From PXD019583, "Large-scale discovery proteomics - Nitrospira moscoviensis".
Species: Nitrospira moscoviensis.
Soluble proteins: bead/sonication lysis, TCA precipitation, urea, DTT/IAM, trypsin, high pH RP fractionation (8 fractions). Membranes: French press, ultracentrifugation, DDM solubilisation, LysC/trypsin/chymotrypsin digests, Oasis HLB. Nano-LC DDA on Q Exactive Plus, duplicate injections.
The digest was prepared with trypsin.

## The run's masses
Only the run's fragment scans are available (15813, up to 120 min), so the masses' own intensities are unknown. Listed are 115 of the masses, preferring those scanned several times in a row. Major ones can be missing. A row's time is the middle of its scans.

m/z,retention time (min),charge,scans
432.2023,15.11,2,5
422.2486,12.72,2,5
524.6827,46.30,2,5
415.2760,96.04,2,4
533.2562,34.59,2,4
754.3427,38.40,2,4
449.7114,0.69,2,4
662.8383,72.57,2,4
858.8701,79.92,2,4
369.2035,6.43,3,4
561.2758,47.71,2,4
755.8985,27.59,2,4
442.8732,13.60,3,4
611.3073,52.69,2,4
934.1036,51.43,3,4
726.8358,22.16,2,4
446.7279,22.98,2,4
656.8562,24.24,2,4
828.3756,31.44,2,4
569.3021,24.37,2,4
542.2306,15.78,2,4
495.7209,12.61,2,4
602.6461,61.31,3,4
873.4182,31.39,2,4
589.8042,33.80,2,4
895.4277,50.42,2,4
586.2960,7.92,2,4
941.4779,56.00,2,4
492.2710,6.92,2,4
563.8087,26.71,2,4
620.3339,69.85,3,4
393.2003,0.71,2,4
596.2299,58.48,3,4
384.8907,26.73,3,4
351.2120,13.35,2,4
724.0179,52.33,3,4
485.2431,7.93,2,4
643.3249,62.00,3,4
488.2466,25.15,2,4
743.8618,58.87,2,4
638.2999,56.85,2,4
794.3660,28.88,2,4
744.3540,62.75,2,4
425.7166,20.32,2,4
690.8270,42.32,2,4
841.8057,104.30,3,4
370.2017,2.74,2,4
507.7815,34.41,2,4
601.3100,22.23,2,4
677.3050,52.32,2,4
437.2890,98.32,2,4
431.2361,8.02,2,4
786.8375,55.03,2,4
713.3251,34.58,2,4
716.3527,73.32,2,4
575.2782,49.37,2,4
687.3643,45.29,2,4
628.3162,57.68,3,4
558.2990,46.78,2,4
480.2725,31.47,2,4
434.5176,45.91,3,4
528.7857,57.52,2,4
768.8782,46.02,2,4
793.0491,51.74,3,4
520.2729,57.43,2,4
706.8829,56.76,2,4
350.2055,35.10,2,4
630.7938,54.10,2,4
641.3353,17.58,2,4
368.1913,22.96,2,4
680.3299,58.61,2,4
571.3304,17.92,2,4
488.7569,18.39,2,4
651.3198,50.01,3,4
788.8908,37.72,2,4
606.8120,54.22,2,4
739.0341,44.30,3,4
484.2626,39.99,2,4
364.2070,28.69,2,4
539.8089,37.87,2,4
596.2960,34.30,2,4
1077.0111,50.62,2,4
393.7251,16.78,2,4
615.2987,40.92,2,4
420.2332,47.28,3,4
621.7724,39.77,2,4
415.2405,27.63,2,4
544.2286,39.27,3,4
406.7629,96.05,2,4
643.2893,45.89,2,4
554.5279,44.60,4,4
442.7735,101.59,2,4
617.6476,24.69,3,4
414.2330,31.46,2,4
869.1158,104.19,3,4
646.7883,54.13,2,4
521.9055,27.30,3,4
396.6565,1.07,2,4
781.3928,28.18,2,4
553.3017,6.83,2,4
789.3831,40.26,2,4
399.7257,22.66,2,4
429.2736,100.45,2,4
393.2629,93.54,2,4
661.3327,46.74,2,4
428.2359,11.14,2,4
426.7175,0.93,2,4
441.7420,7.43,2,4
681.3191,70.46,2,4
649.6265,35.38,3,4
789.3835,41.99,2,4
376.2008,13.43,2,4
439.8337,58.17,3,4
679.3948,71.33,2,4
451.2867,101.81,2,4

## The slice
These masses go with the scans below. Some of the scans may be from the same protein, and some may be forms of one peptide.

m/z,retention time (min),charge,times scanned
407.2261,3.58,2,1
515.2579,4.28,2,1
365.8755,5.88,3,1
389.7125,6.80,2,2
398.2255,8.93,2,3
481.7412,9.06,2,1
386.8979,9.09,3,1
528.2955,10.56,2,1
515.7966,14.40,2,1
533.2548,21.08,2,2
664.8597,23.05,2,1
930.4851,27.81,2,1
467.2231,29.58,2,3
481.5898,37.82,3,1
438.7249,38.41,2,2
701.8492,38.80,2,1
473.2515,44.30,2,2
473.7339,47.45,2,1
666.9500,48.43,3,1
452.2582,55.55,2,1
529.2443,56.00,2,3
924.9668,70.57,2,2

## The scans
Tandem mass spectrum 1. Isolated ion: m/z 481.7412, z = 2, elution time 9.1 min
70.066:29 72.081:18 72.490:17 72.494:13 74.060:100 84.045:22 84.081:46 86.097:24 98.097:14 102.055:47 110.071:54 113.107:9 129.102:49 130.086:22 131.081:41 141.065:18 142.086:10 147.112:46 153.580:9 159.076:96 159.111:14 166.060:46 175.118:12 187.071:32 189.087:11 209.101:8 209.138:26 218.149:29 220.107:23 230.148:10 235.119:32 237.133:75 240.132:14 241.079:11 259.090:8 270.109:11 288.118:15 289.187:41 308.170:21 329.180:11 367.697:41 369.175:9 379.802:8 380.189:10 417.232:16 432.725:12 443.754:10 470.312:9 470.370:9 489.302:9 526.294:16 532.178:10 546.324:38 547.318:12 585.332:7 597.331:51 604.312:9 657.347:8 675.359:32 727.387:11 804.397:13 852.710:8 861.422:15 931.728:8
Peptide: TGEEGSIAAK (prob. 99%)
Annotated peaks: 74.06 is a_1; 159.08 is b_2; 129.10 is y_1-H2O; 102.06 is Imm-E; 147.11 is y_1; 84.08 is Imm-K-NH3; 131.08 is a_2; 289.19 is y_3; 546.32 is y_6; 675.36 is y_7; 218.15 is y_2; 86.10 is Imm-L/I; 130.09 is y_1-NH3; 84.05 is Imm-E-H2O; 141.07 is b_2-H2O; 288.12 is b_3; 861.42 is y_9; 804.40 is y_8; 329.18 is y_7-H2O^2; 270.11 is b_3-H2O; 489.30 is y_5; 657.35 is y_7-H2O

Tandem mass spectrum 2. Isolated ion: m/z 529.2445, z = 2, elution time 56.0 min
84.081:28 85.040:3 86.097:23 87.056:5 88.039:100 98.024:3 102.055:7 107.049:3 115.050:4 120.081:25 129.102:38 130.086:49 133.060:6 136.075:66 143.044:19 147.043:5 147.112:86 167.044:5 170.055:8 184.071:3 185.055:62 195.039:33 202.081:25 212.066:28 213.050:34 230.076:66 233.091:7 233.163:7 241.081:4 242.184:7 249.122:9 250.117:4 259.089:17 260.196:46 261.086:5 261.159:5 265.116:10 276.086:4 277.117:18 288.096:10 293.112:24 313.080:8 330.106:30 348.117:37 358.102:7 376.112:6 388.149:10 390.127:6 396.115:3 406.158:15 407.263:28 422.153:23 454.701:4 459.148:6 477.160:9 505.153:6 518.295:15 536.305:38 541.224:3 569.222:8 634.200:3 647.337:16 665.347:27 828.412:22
Peptide: DNYEEFLK (prob. 99%)
Annotated peaks: 88.04 is a_1; 147.11 is y_1; 230.08 is b_2; 136.08 is Imm-Y; 130.09 is y_1-NH3; 260.20 is y_2; 536.31 is y_4; 129.10 is y_1-H2O; 213.05 is b_2-NH3; 212.07 is b_2-H2O; 407.26 is y_3; 84.08 is Imm-K-NH3; 665.35 is y_5; 120.08 is Imm-F; 202.08 is a_2; 293.11 is YE internal; 86.10 is Imm-L/I; 422.15 is YEE internal; 828.41 is y_6; 277.12 is EF internal; 259.09 is EE internal; 647.34 is y_5-H2O; 518.30 is y_4-H2O; 406.16 is EEF internal; 388.15 is EEF-H2O internal; 265.12 is YE-CO internal; 249.12 is EF-CO internal; 569.22 is YEEF internal; 102.06 is Imm-E; 233.16 is FL-CO internal; 242.18 is y_2-H2O; 505.15 is b_4-NH3; 376.11 is b_3-NH3; 87.06 is Imm-N; 261.16 is FL internal; 241.08 is EE-H2O internal; 634.20 is b_5-NH3

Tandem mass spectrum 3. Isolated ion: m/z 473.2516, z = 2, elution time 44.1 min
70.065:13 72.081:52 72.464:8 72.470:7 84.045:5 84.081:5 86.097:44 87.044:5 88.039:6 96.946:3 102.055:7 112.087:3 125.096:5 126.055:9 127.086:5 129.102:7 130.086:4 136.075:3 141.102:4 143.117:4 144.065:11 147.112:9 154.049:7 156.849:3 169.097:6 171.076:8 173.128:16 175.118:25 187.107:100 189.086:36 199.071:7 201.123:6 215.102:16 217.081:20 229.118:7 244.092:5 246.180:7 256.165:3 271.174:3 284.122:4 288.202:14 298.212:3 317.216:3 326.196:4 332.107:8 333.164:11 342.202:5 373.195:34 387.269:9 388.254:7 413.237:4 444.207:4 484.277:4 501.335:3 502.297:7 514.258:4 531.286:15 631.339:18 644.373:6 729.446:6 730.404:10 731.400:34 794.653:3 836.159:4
Peptide: DVSLNELR (prob. 99%)
Annotated peaks: 187.11 is a_2; 72.08 is Imm-V; 86.10 is Imm-L/I; 731.40 is y_6; 175.12 is y_1; 215.10 is b_2; 173.13 is SL-CO internal; 531.29 is y_4; 288.20 is y_2; 102.06 is Imm-E; 201.12 is SL internal; 88.04 is a_1; 644.37 is y_5; 244.09 is NE internal; 84.05 is Imm-E-H2O; 284.12 is b_3-H2O; 444.21 is SLNE internal; 514.26 is y_4-NH3; 112.09 is Imm-R-NH3; 271.17 is y_2-NH3

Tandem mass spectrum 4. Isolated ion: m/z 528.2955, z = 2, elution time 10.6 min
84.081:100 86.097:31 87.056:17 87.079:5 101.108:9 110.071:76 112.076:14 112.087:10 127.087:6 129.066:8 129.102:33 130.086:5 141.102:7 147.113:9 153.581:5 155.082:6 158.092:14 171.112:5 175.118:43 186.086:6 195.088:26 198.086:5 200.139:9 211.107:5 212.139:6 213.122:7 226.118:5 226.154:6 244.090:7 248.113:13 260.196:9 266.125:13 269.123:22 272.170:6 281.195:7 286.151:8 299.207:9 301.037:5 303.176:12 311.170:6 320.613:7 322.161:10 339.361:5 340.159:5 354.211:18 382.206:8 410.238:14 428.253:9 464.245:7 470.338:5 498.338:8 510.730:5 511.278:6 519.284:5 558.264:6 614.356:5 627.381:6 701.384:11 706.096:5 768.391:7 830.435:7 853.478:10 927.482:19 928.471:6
Peptide: KPESPLTQR (prob. 99%)
Annotated peaks: 84.08 is Imm-K-NH3; 175.12 is y_1; 86.10 is Imm-L/I; 927.48 is y_8; 158.09 is y_1-NH3; 303.18 is y_2; 701.38 is y_6; 112.09 is Imm-R-NH3; 101.11 is a_1; 286.15 is y_2-NH3; 464.25 is y_8^2; 830.44 is y_7; 226.15 is b_2; 614.36 is y_5; 519.28 is precursor-H2O^2

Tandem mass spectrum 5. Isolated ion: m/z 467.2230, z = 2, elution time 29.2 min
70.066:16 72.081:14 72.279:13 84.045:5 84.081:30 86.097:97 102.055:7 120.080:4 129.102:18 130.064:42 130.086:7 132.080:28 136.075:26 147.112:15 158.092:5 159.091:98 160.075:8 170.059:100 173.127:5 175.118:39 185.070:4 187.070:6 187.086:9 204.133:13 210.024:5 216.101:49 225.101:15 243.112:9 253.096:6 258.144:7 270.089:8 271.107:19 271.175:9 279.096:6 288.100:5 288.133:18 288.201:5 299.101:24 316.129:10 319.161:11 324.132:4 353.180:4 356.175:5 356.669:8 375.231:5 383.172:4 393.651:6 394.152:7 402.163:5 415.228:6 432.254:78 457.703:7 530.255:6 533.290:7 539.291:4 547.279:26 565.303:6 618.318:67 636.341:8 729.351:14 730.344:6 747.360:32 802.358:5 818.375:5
Peptide: WEADGSIR (prob. 99%)
Annotated peaks: 159.09 is Imm-W; 86.10 is Imm-L/I; 432.25 is y_4; 618.32 is y_6; 175.12 is y_1; 747.36 is y_7; 547.28 is y_5; 288.13 is a_2; 729.35 is y_7-H2O; 316.13 is b_2; 271.18 is y_2-NH3; 258.14 is GSI internal; 102.06 is Imm-E; 530.26 is y_5-NH3; 187.07 is AD internal; 415.23 is y_4-NH3; 158.09 is y_1-NH3; 84.05 is Imm-E-H2O; 375.23 is y_3; 288.20 is y_2

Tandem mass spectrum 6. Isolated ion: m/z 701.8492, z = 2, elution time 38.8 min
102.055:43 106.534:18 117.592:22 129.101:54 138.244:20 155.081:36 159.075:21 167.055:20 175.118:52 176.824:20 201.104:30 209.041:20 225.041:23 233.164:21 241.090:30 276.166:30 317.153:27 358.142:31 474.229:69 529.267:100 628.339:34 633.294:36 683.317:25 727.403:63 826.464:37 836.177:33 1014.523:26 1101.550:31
Peptide: ATESGMVVVPQER (prob. 99%)
Annotated peaks: 529.27 is y_4; 727.40 is y_6; 175.12 is y_1; 102.06 is Imm-E; 826.46 is y_7; 155.08 is b_2-H2O; 628.34 is y_5; 1101.55 is y_10; 1014.52 is y_9

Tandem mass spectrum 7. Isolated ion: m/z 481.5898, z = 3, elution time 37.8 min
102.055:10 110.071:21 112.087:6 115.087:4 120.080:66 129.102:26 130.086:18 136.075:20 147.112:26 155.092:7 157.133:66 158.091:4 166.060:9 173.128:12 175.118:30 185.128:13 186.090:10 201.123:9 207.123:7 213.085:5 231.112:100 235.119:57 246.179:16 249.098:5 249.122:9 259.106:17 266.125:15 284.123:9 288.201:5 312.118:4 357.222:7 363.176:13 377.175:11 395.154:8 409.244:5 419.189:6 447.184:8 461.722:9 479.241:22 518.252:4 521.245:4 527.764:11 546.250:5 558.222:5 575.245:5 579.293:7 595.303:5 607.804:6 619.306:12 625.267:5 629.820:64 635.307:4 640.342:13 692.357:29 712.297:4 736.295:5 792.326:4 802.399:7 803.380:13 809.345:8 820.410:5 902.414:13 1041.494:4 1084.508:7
Peptide: AITVRPADLESDR (prob. 99%)
Annotated peaks: 157.13 is a_2; 629.82 is y_11^2; 175.12 is y_1; 902.41 is y_8; 185.13 is b_2; 619.31 is y_5; 377.18 is y_3; 102.06 is Imm-E; 284.12 is PAD internal; 579.29 is y_10^2; 357.22 is TVR internal; 112.09 is Imm-R-NH3; 158.09 is y_1-NH3; 1041.49 is y_9-NH3; 521.25 is y_9-NH3^2

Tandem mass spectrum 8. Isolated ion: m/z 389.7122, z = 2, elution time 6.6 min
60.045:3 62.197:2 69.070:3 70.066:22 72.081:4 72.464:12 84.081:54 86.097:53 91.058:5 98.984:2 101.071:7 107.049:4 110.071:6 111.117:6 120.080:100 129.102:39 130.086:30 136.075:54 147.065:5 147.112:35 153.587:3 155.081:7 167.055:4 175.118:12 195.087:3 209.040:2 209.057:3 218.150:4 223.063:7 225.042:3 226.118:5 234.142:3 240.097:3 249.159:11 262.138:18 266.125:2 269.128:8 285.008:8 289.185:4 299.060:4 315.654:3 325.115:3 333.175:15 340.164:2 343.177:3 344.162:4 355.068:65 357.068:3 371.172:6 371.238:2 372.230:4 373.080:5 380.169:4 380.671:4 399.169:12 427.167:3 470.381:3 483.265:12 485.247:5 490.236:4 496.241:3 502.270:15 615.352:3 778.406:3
Peptide: (pyro)-QALGHAAK (prob. 95%)
Annotated peaks: 84.08 is Imm-K-NH3; 86.10 is Imm-L/I; 129.10 is y_1-H2O; 147.11 is y_1; 130.09 is y_1-NH3; 483.27 is y_5; 101.07 is Imm-Q; 155.08 is a_2; 110.07 is Imm-H; 490.24 is b_5; 289.19 is y_3; 218.15 is y_2; 266.13 is GHA internal

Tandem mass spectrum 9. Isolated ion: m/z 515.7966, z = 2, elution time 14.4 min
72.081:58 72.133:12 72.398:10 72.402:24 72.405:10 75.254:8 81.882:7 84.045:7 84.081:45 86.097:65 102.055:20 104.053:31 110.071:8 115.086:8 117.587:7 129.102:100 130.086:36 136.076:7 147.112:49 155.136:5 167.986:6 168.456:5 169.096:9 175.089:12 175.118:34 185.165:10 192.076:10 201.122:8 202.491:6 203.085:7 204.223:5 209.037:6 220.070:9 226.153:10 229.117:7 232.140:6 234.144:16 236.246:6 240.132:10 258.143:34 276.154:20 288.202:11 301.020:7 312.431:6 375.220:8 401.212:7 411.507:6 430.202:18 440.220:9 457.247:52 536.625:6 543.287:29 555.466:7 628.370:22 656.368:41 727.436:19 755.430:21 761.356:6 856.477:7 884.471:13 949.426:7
Peptide: RGSELIVEK (prob. 99%)
Annotated peaks: 129.10 is y_1-H2O; 86.10 is Imm-L/I; 72.08 is Imm-V; 147.11 is y_1; 84.08 is Imm-K-NH3; 656.37 is b_6; 130.09 is y_1-NH3; 258.14 is y_2-H2O; 543.29 is b_5; 628.37 is a_6; 755.43 is b_7; 276.15 is y_2; 102.06 is Imm-E; 727.44 is a_7; 430.20 is b_4; 884.47 is b_8; 375.22 is y_3; 856.48 is y_8-H2O; 84.05 is Imm-E-H2O

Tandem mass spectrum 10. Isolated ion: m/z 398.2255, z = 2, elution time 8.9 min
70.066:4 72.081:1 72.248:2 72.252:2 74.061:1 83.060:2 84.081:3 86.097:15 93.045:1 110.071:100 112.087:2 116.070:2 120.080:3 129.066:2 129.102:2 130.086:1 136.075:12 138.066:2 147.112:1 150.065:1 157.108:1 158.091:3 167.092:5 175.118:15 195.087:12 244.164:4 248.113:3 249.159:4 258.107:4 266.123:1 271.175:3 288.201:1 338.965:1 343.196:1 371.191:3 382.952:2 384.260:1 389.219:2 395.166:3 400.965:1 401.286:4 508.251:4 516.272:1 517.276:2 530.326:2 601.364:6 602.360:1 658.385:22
Peptide: HGAELIR (prob. 99%)
Annotated peaks: 110.07 is Imm-H; 658.39 is y_6; 175.12 is y_1; 86.10 is Imm-L/I; 195.09 is b_2; 601.36 is y_5; 167.09 is a_2; 258.11 is GAE internal; 401.29 is y_3; 508.25 is b_5; 371.19 is GAEL internal; 248.11 is b_3-H2O; 158.09 is y_1-NH3; 271.18 is y_2-NH3; 395.17 is b_4; 129.07 is GA internal; 389.22 is precursor-H2O^2; 112.09 is Imm-R-NH3; 530.33 is y_4; 266.12 is b_3; 157.11 is y_1-H2O; 288.20 is y_2; 384.26 is y_3-NH3

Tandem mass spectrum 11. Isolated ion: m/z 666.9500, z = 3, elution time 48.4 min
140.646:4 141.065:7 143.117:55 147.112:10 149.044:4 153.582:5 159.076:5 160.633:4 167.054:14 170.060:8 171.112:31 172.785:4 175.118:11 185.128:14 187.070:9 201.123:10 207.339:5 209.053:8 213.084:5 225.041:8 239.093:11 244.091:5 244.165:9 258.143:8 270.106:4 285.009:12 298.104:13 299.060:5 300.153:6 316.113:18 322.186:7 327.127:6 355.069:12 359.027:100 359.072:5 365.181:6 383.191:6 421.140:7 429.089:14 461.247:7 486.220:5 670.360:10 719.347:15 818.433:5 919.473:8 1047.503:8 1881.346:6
Peptide: AVEGEISADM(ox)ENEM(ox)WQK (prob. 90%)
Annotated peaks: 143.12 is a_2; 171.11 is b_2; 316.11 is EGE internal; 298.10 is EGE-H2O internal; 147.11 is y_1; 258.14 is y_2-NH3; 461.25 is y_3; 300.15 is b_3; 486.22 is b_5

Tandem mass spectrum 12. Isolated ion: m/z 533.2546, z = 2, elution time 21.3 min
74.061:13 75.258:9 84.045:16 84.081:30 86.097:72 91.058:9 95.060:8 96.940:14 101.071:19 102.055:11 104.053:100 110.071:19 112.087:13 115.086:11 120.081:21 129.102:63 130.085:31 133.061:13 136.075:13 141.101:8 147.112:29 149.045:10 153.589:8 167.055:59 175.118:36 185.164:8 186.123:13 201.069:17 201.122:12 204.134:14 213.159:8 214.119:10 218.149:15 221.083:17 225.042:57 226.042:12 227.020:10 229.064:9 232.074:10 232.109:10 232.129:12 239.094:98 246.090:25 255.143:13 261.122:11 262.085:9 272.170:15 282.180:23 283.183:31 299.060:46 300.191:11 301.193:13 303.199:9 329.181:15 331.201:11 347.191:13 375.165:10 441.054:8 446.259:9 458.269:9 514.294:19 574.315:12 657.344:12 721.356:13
Peptide: MNVM(ox)QVEAK (prob. 99%)
Annotated peaks: 104.05 is Imm-M; 129.10 is y_1-H2O; 130.09 is y_1-NH3; 84.08 is Imm-K-NH3; 147.11 is y_1; 246.09 is b_2; 101.07 is Imm-Q; 84.05 is Imm-E-H2O; 218.15 is y_2; 329.18 is y_3-H2O; 721.36 is y_6; 347.19 is y_3; 574.32 is y_5; 201.12 is y_2-NH3; 102.06 is Imm-E; 446.26 is y_4; 229.06 is b_2-NH3

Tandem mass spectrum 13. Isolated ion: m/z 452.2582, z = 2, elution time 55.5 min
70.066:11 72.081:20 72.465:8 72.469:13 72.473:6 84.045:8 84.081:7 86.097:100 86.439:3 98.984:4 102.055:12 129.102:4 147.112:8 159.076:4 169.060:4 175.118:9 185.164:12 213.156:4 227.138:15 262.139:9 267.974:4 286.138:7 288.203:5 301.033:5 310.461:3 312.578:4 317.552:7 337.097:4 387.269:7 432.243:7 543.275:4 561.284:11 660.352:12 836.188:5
Peptide: unknown

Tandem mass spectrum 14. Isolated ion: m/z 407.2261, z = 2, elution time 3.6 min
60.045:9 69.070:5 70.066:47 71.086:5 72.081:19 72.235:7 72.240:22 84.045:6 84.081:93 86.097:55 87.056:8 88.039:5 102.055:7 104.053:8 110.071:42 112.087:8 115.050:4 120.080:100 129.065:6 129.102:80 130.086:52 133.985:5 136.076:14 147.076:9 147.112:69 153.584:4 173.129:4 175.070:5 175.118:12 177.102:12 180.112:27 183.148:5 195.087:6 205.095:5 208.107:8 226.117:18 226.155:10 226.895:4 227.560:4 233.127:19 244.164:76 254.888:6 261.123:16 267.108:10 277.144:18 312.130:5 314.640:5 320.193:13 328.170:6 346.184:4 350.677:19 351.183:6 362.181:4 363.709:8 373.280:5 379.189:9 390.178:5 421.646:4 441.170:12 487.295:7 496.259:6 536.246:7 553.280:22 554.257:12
Peptide: SSHELLK (prob. 99%)
Annotated peaks: 84.08 is Imm-K-NH3; 129.10 is y_1-H2O; 147.11 is y_1; 86.10 is Imm-L/I; 130.09 is y_1-NH3; 110.07 is Imm-H; 320.19 is y_5^2; 441.17 is b_4; 554.26 is b_5; 60.05 is a_1; 147.08 is a_2; 363.71 is y_6^2; 536.25 is b_5-H2O; 102.06 is Imm-E; 84.05 is Imm-E-H2O; 373.28 is y_3; 312.13 is b_3; 175.07 is b_2

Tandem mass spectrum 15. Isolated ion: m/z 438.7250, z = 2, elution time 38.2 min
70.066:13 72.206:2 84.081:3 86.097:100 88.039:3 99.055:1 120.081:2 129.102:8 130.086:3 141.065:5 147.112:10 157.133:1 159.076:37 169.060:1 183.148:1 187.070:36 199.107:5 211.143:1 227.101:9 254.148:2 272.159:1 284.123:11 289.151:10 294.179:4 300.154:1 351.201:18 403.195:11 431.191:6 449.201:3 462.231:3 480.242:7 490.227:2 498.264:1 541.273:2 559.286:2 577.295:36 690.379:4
Peptide: DALPEGFK (prob. 99%)
Annotated peaks: 86.10 is Imm-L/I; 159.08 is a_2; 577.30 is y_5; 187.07 is b_2; 351.20 is y_3; 70.07 is Imm-P; 284.12 is PEG internal; 147.11 is y_1; 289.15 is y_5^2; 227.10 is PE internal; 129.10 is y_1-H2O; 480.24 is y_4; 431.19 is PEGF internal; 199.11 is PE-CO internal; 690.38 is y_6; 294.18 is y_2; 88.04 is a_1; 462.23 is y_4-H2O; 130.09 is y_1-NH3; 84.08 is Imm-K-NH3; 559.29 is y_5-H2O; 120.08 is Imm-F; 169.06 is b_2-H2O; 183.15 is LP-CO internal; 211.14 is LP internal; 300.15 is b_3; 272.16 is a_3

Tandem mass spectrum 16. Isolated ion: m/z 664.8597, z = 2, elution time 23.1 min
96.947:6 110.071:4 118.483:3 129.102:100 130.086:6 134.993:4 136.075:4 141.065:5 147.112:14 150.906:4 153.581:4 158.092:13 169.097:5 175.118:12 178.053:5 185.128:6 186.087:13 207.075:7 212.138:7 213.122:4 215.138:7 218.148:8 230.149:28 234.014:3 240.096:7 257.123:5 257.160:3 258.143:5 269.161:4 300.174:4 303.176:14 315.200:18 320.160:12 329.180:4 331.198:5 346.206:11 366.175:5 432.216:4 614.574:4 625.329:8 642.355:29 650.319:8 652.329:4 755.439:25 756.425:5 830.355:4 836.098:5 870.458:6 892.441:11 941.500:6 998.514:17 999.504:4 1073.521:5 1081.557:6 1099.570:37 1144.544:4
Peptide: TKTGADIPIEQR (prob. 99%)
Annotated peaks: 1099.57 is y_10; 642.36 is y_5; 230.15 is b_2; 755.44 is y_6; 998.51 is y_9; 303.18 is y_2; 158.09 is y_1-NH3; 175.12 is y_1; 625.33 is y_5-NH3; 212.14 is b_2-H2O; 1081.56 is y_10-H2O; 870.46 is y_7; 941.50 is y_8; 331.20 is b_3; 213.12 is b_2-NH3; 432.22 is y_3

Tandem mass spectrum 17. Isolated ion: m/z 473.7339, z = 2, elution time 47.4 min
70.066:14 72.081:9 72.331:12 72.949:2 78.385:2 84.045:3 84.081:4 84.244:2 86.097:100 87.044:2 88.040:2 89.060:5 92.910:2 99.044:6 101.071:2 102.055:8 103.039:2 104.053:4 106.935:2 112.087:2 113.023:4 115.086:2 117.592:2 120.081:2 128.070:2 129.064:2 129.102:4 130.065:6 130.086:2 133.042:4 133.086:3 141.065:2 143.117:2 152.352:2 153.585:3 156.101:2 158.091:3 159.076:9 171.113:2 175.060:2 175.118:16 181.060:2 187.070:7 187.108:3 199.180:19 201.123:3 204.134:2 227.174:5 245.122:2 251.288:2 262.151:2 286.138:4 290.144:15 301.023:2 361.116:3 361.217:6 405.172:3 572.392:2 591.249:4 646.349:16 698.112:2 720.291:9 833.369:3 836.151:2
Peptide: LLEWDDR (prob. 99%)
Annotated peaks: 86.10 is Imm-L/I; 199.18 is a_2; 175.12 is y_1; 290.14 is y_2; 720.29 is y_5; 102.06 is Imm-E; 227.17 is b_2; 591.25 is y_4; 84.05 is Imm-E-H2O; 405.17 is y_3; 158.09 is y_1-NH3; 833.37 is y_6; 112.09 is Imm-R-NH3; 88.04 is Imm-D

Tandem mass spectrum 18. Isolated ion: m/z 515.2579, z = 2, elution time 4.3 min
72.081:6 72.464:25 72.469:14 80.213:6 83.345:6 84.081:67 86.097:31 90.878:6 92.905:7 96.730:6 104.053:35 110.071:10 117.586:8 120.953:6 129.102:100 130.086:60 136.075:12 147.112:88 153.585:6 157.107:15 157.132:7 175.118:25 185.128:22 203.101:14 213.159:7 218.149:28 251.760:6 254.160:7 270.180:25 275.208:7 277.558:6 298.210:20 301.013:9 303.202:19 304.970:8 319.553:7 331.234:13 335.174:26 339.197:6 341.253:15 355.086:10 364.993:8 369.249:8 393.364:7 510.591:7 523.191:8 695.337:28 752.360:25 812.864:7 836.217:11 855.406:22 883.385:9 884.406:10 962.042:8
Peptide: RPAPTGDGMK (prob. 90%)
Annotated peaks: 129.10 is y_1-H2O; 147.11 is y_1; 84.08 is Imm-K-NH3; 130.09 is y_1-NH3; 104.05 is Imm-M; 695.34 is b_7; 335.17 is y_3; 752.36 is b_8; 855.41 is y_9-H2O; 254.16 is b_2

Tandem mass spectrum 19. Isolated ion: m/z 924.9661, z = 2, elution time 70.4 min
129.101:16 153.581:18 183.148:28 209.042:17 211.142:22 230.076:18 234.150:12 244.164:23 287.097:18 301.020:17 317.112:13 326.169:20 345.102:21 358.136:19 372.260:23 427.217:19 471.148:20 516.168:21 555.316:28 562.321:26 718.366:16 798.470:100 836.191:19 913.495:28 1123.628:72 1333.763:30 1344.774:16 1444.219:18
Peptide: (carb)-DADGNPLPIDPLTDKPK (prob. 85%) or anything else (prob. 15%)
Annotated peaks: 798.47 is y_7; 1123.63 is y_10; 1333.76 is y_12; 913.50 is y_8; 183.15 is PL-CO internal; 562.32 is y_10^2; 244.16 is y_2; 372.26 is y_3; 211.14 is PL internal; 516.17 is b_5; 345.10 is b_3; 326.17 is PID internal; 358.14 is ADGN internal; 427.22 is DPLT internal; 230.08 is b_2; 287.10 is DGN internal; 129.10 is y_1-H2O; 317.11 is a_3

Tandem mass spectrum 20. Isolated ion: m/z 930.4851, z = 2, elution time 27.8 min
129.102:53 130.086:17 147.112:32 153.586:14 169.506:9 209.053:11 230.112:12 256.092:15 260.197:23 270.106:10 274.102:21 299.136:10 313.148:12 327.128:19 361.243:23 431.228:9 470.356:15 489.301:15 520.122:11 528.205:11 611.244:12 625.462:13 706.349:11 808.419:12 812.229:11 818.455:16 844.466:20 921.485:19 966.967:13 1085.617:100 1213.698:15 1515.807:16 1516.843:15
Peptide: GDTASGGTKPAVVETGATIK (prob. 90%)
Annotated peaks: 1085.62 is y_11; 129.10 is y_1-H2O; 147.11 is y_1; 361.24 is y_3; 260.20 is y_2; 274.10 is b_3; 844.47 is y_18^2; 921.49 is precursor-H2O^2; 327.13 is b_4-H2O; 130.09 is y_1-NH3; 818.46 is y_8; 1213.70 is y_12; 489.30 is y_5; 256.09 is b_3-H2O; 230.11 is TGA internal; 528.21 is b_7-H2O

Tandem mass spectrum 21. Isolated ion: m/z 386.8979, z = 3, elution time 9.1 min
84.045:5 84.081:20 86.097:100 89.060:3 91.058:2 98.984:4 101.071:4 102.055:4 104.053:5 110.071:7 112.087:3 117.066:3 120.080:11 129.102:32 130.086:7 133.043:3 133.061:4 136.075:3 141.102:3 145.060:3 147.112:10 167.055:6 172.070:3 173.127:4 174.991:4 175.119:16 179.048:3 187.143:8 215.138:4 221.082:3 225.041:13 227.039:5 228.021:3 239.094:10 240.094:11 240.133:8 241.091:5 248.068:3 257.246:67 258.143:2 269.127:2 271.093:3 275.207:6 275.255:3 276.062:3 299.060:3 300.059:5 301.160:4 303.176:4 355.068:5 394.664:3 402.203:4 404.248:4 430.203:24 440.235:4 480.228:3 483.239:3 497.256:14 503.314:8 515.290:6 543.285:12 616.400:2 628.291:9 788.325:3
Against scan 9, the neutral mass is about 128.09 Da heavier. Recurring here: that scan's b_4, b_5 and y_1. Shifted by that mass: that scan's y_2 to 404.25 (y_3 here), y_3 to 503.31 (y_4 here).
Peptide: RGSELIVEKK (prob. 99%)
Annotated peaks: 86.10 is Imm-L/I; 129.10 is y_1-H2O; 430.20 is b_4; 84.08 is Imm-K-NH3; 543.29 is b_5; 147.11 is y_1; 503.31 is y_4; 130.09 is y_1-NH3; 515.29 is a_5; 275.21 is y_2; 84.05 is Imm-E-H2O; 102.06 is Imm-E; 404.25 is y_3; 301.16 is b_3; 112.09 is Imm-R-NH3; 616.40 is y_5

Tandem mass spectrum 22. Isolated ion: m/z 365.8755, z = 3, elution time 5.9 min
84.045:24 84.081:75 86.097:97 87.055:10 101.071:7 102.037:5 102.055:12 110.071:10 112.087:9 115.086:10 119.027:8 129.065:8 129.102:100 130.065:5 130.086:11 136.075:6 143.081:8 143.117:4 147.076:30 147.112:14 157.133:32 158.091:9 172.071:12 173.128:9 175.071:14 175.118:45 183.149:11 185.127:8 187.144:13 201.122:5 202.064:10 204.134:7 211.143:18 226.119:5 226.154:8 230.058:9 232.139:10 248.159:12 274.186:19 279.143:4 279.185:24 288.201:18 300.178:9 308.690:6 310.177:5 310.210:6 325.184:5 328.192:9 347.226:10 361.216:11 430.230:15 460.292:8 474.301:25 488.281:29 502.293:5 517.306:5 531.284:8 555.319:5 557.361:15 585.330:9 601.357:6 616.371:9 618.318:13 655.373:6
Peptide: ALAANPKPEGK (prob. 99%)
Annotated peaks: 129.10 is y_1-H2O; 86.10 is Imm-L/I; 84.08 is Imm-K-NH3; 157.13 is a_2; 84.05 is Imm-E-H2O; 430.23 is y_4; 147.11 is y_1; 102.06 is Imm-E; 130.09 is y_1-NH3; 87.06 is Imm-N; 328.19 is y_6^2; 185.13 is b_2; 204.13 is y_2; 655.37 is y_6; 325.18 is b_7-NH3^2

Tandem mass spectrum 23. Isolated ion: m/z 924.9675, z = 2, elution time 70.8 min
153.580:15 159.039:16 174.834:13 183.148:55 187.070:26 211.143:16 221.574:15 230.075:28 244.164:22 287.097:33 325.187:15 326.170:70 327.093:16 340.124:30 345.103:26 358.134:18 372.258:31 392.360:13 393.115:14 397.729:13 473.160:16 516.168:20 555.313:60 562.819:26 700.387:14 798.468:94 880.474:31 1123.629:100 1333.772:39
Same precursor as scan 19 and at about the same time. Recurring here: that scan's b_2, b_3, b_5, y_2, y_3, y_7, y_10 and y_12.
Peptide: (carb)-DADGNPLPIDPLTDKPK (prob. 80%) or anything else (prob. 20%)
Annotated peaks: 1123.63 is y_10; 798.47 is y_7; 326.17 is PID internal; 555.31 is PLTDK internal; 183.15 is PL-CO internal; 1333.77 is y_12; 287.10 is DGN internal; 372.26 is y_3; 230.08 is b_2; 345.10 is b_3; 187.07 is AD internal; 244.16 is y_2; 516.17 is b_5; 358.13 is ADGN internal; 327.09 is b_3-H2O; 159.04 is b_1; 211.14 is PL internal; 325.19 is NPL internal

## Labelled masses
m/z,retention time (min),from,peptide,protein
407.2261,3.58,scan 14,SSHELLK,cebB
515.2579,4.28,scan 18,RPAPTGDGMK,Carbamoyltransferase (A0A0K2G849)
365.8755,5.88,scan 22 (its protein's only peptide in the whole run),ALAANPKPEGK,Putative Plasmid stabilization system (A0A0K2GHE6) (rests on one peptide)
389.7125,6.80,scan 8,(pyro)-QALGHAAK,pepA
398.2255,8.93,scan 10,HGAELIR,mtnA
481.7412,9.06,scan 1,TGEEGSIAAK,"Putative Nitrite oxidoreductase, cytochrome c containing membrane subunit (A0A0K2GHE3)"
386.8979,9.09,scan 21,RGSELIVEKK,"Putative Nitrite oxidoreductase, cytochrome c containing membrane subunit (A0A0K2GHE3)"
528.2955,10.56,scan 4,KPESPLTQR,Carbamoyltransferase (A0A0K2G849)
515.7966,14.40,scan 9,RGSELIVEK,"Putative Nitrite oxidoreductase, cytochrome c containing membrane subunit (A0A0K2GHE3)"
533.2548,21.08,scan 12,MNVM(ox)QVEAK,pepA
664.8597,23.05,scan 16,TKTGADIPIEQR,mtnA
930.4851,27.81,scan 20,GDTASGGTKPAVVETGATIK,efp
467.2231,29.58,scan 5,WEADGSIR,"Putative Nitrite oxidoreductase, cytochrome c containing membrane subunit (A0A0K2GHE3)"
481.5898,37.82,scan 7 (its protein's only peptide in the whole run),AITVRPADLESDR,N-acetyltransferase domain-containing protein (A0A0K2GFN9) (rests on one peptide)
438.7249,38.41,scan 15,DALPEGFK,"Putative Nitrite oxidoreductase, cytochrome c containing membrane subunit (A0A0K2GHE3)"
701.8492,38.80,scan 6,ATESGMVVVPQER,cebB
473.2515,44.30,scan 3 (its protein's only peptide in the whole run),DVSLNELR,argC (rests on one peptide)
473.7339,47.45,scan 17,LLEWDDR,"Putative Nitrite oxidoreductase, cytochrome c containing membrane subunit (A0A0K2GHE3)"
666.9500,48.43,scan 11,AVEGEISADM(ox)ENEM(ox)WQK,"Putative Nitrite oxidoreductase, cytochrome c containing membrane subunit (A0A0K2GHE3)"
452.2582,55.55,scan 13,unknown,-
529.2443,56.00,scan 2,DNYEEFLK,"Putative Nitrite oxidoreductase, cytochrome c containing membrane subunit (A0A0K2GHE3)"
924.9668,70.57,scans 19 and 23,(carb)-DADGNPLPIDPLTDKPK,"Putative Nitrite oxidoreductase, cytochrome c containing membrane subunit (A0A0K2GHE3)"

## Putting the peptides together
- Scans 1, 2, 5, 9, 11, 15, 17, 19 and 21: 9 peptides of Putative Nitrite oxidoreductase, cytochrome c containing membrane subunit (NITMOv2_3640, A0A0K2GHE3). These scans cover residues 34-41, 190-199, 288-304, 313-329, 369-375, 402-411, 456-463 and 478-485 of its 591 residues. Scan 23 may belong here too.
- Scans 4 and 18: 2 peptides of Carbamoyltransferase (NITMOv2_0344, A0A0K2G849). These scans cover residues 267-275 and 361-370 of its 615 residues.
- Scans 6 and 14: 2 peptides of Chemiosmotic efflux system B protein B (cebB, A0A0K2GBU7). These scans cover residues 77-89 and 187-193 of its 418 residues.
- Scans 8 and 12: 2 peptides of Probable cytosol aminopeptidase (pepA, A0A0K2G6Y2). These scans cover residues 1-9 and 95-102 of its 502 residues.
- Scans 10 and 16: 2 peptides of Methylthioribose-1-phosphate isomerase (mtnA, A0A0K2GCA0). These scans cover residues 141-147 and 277-288 of its 342 residues.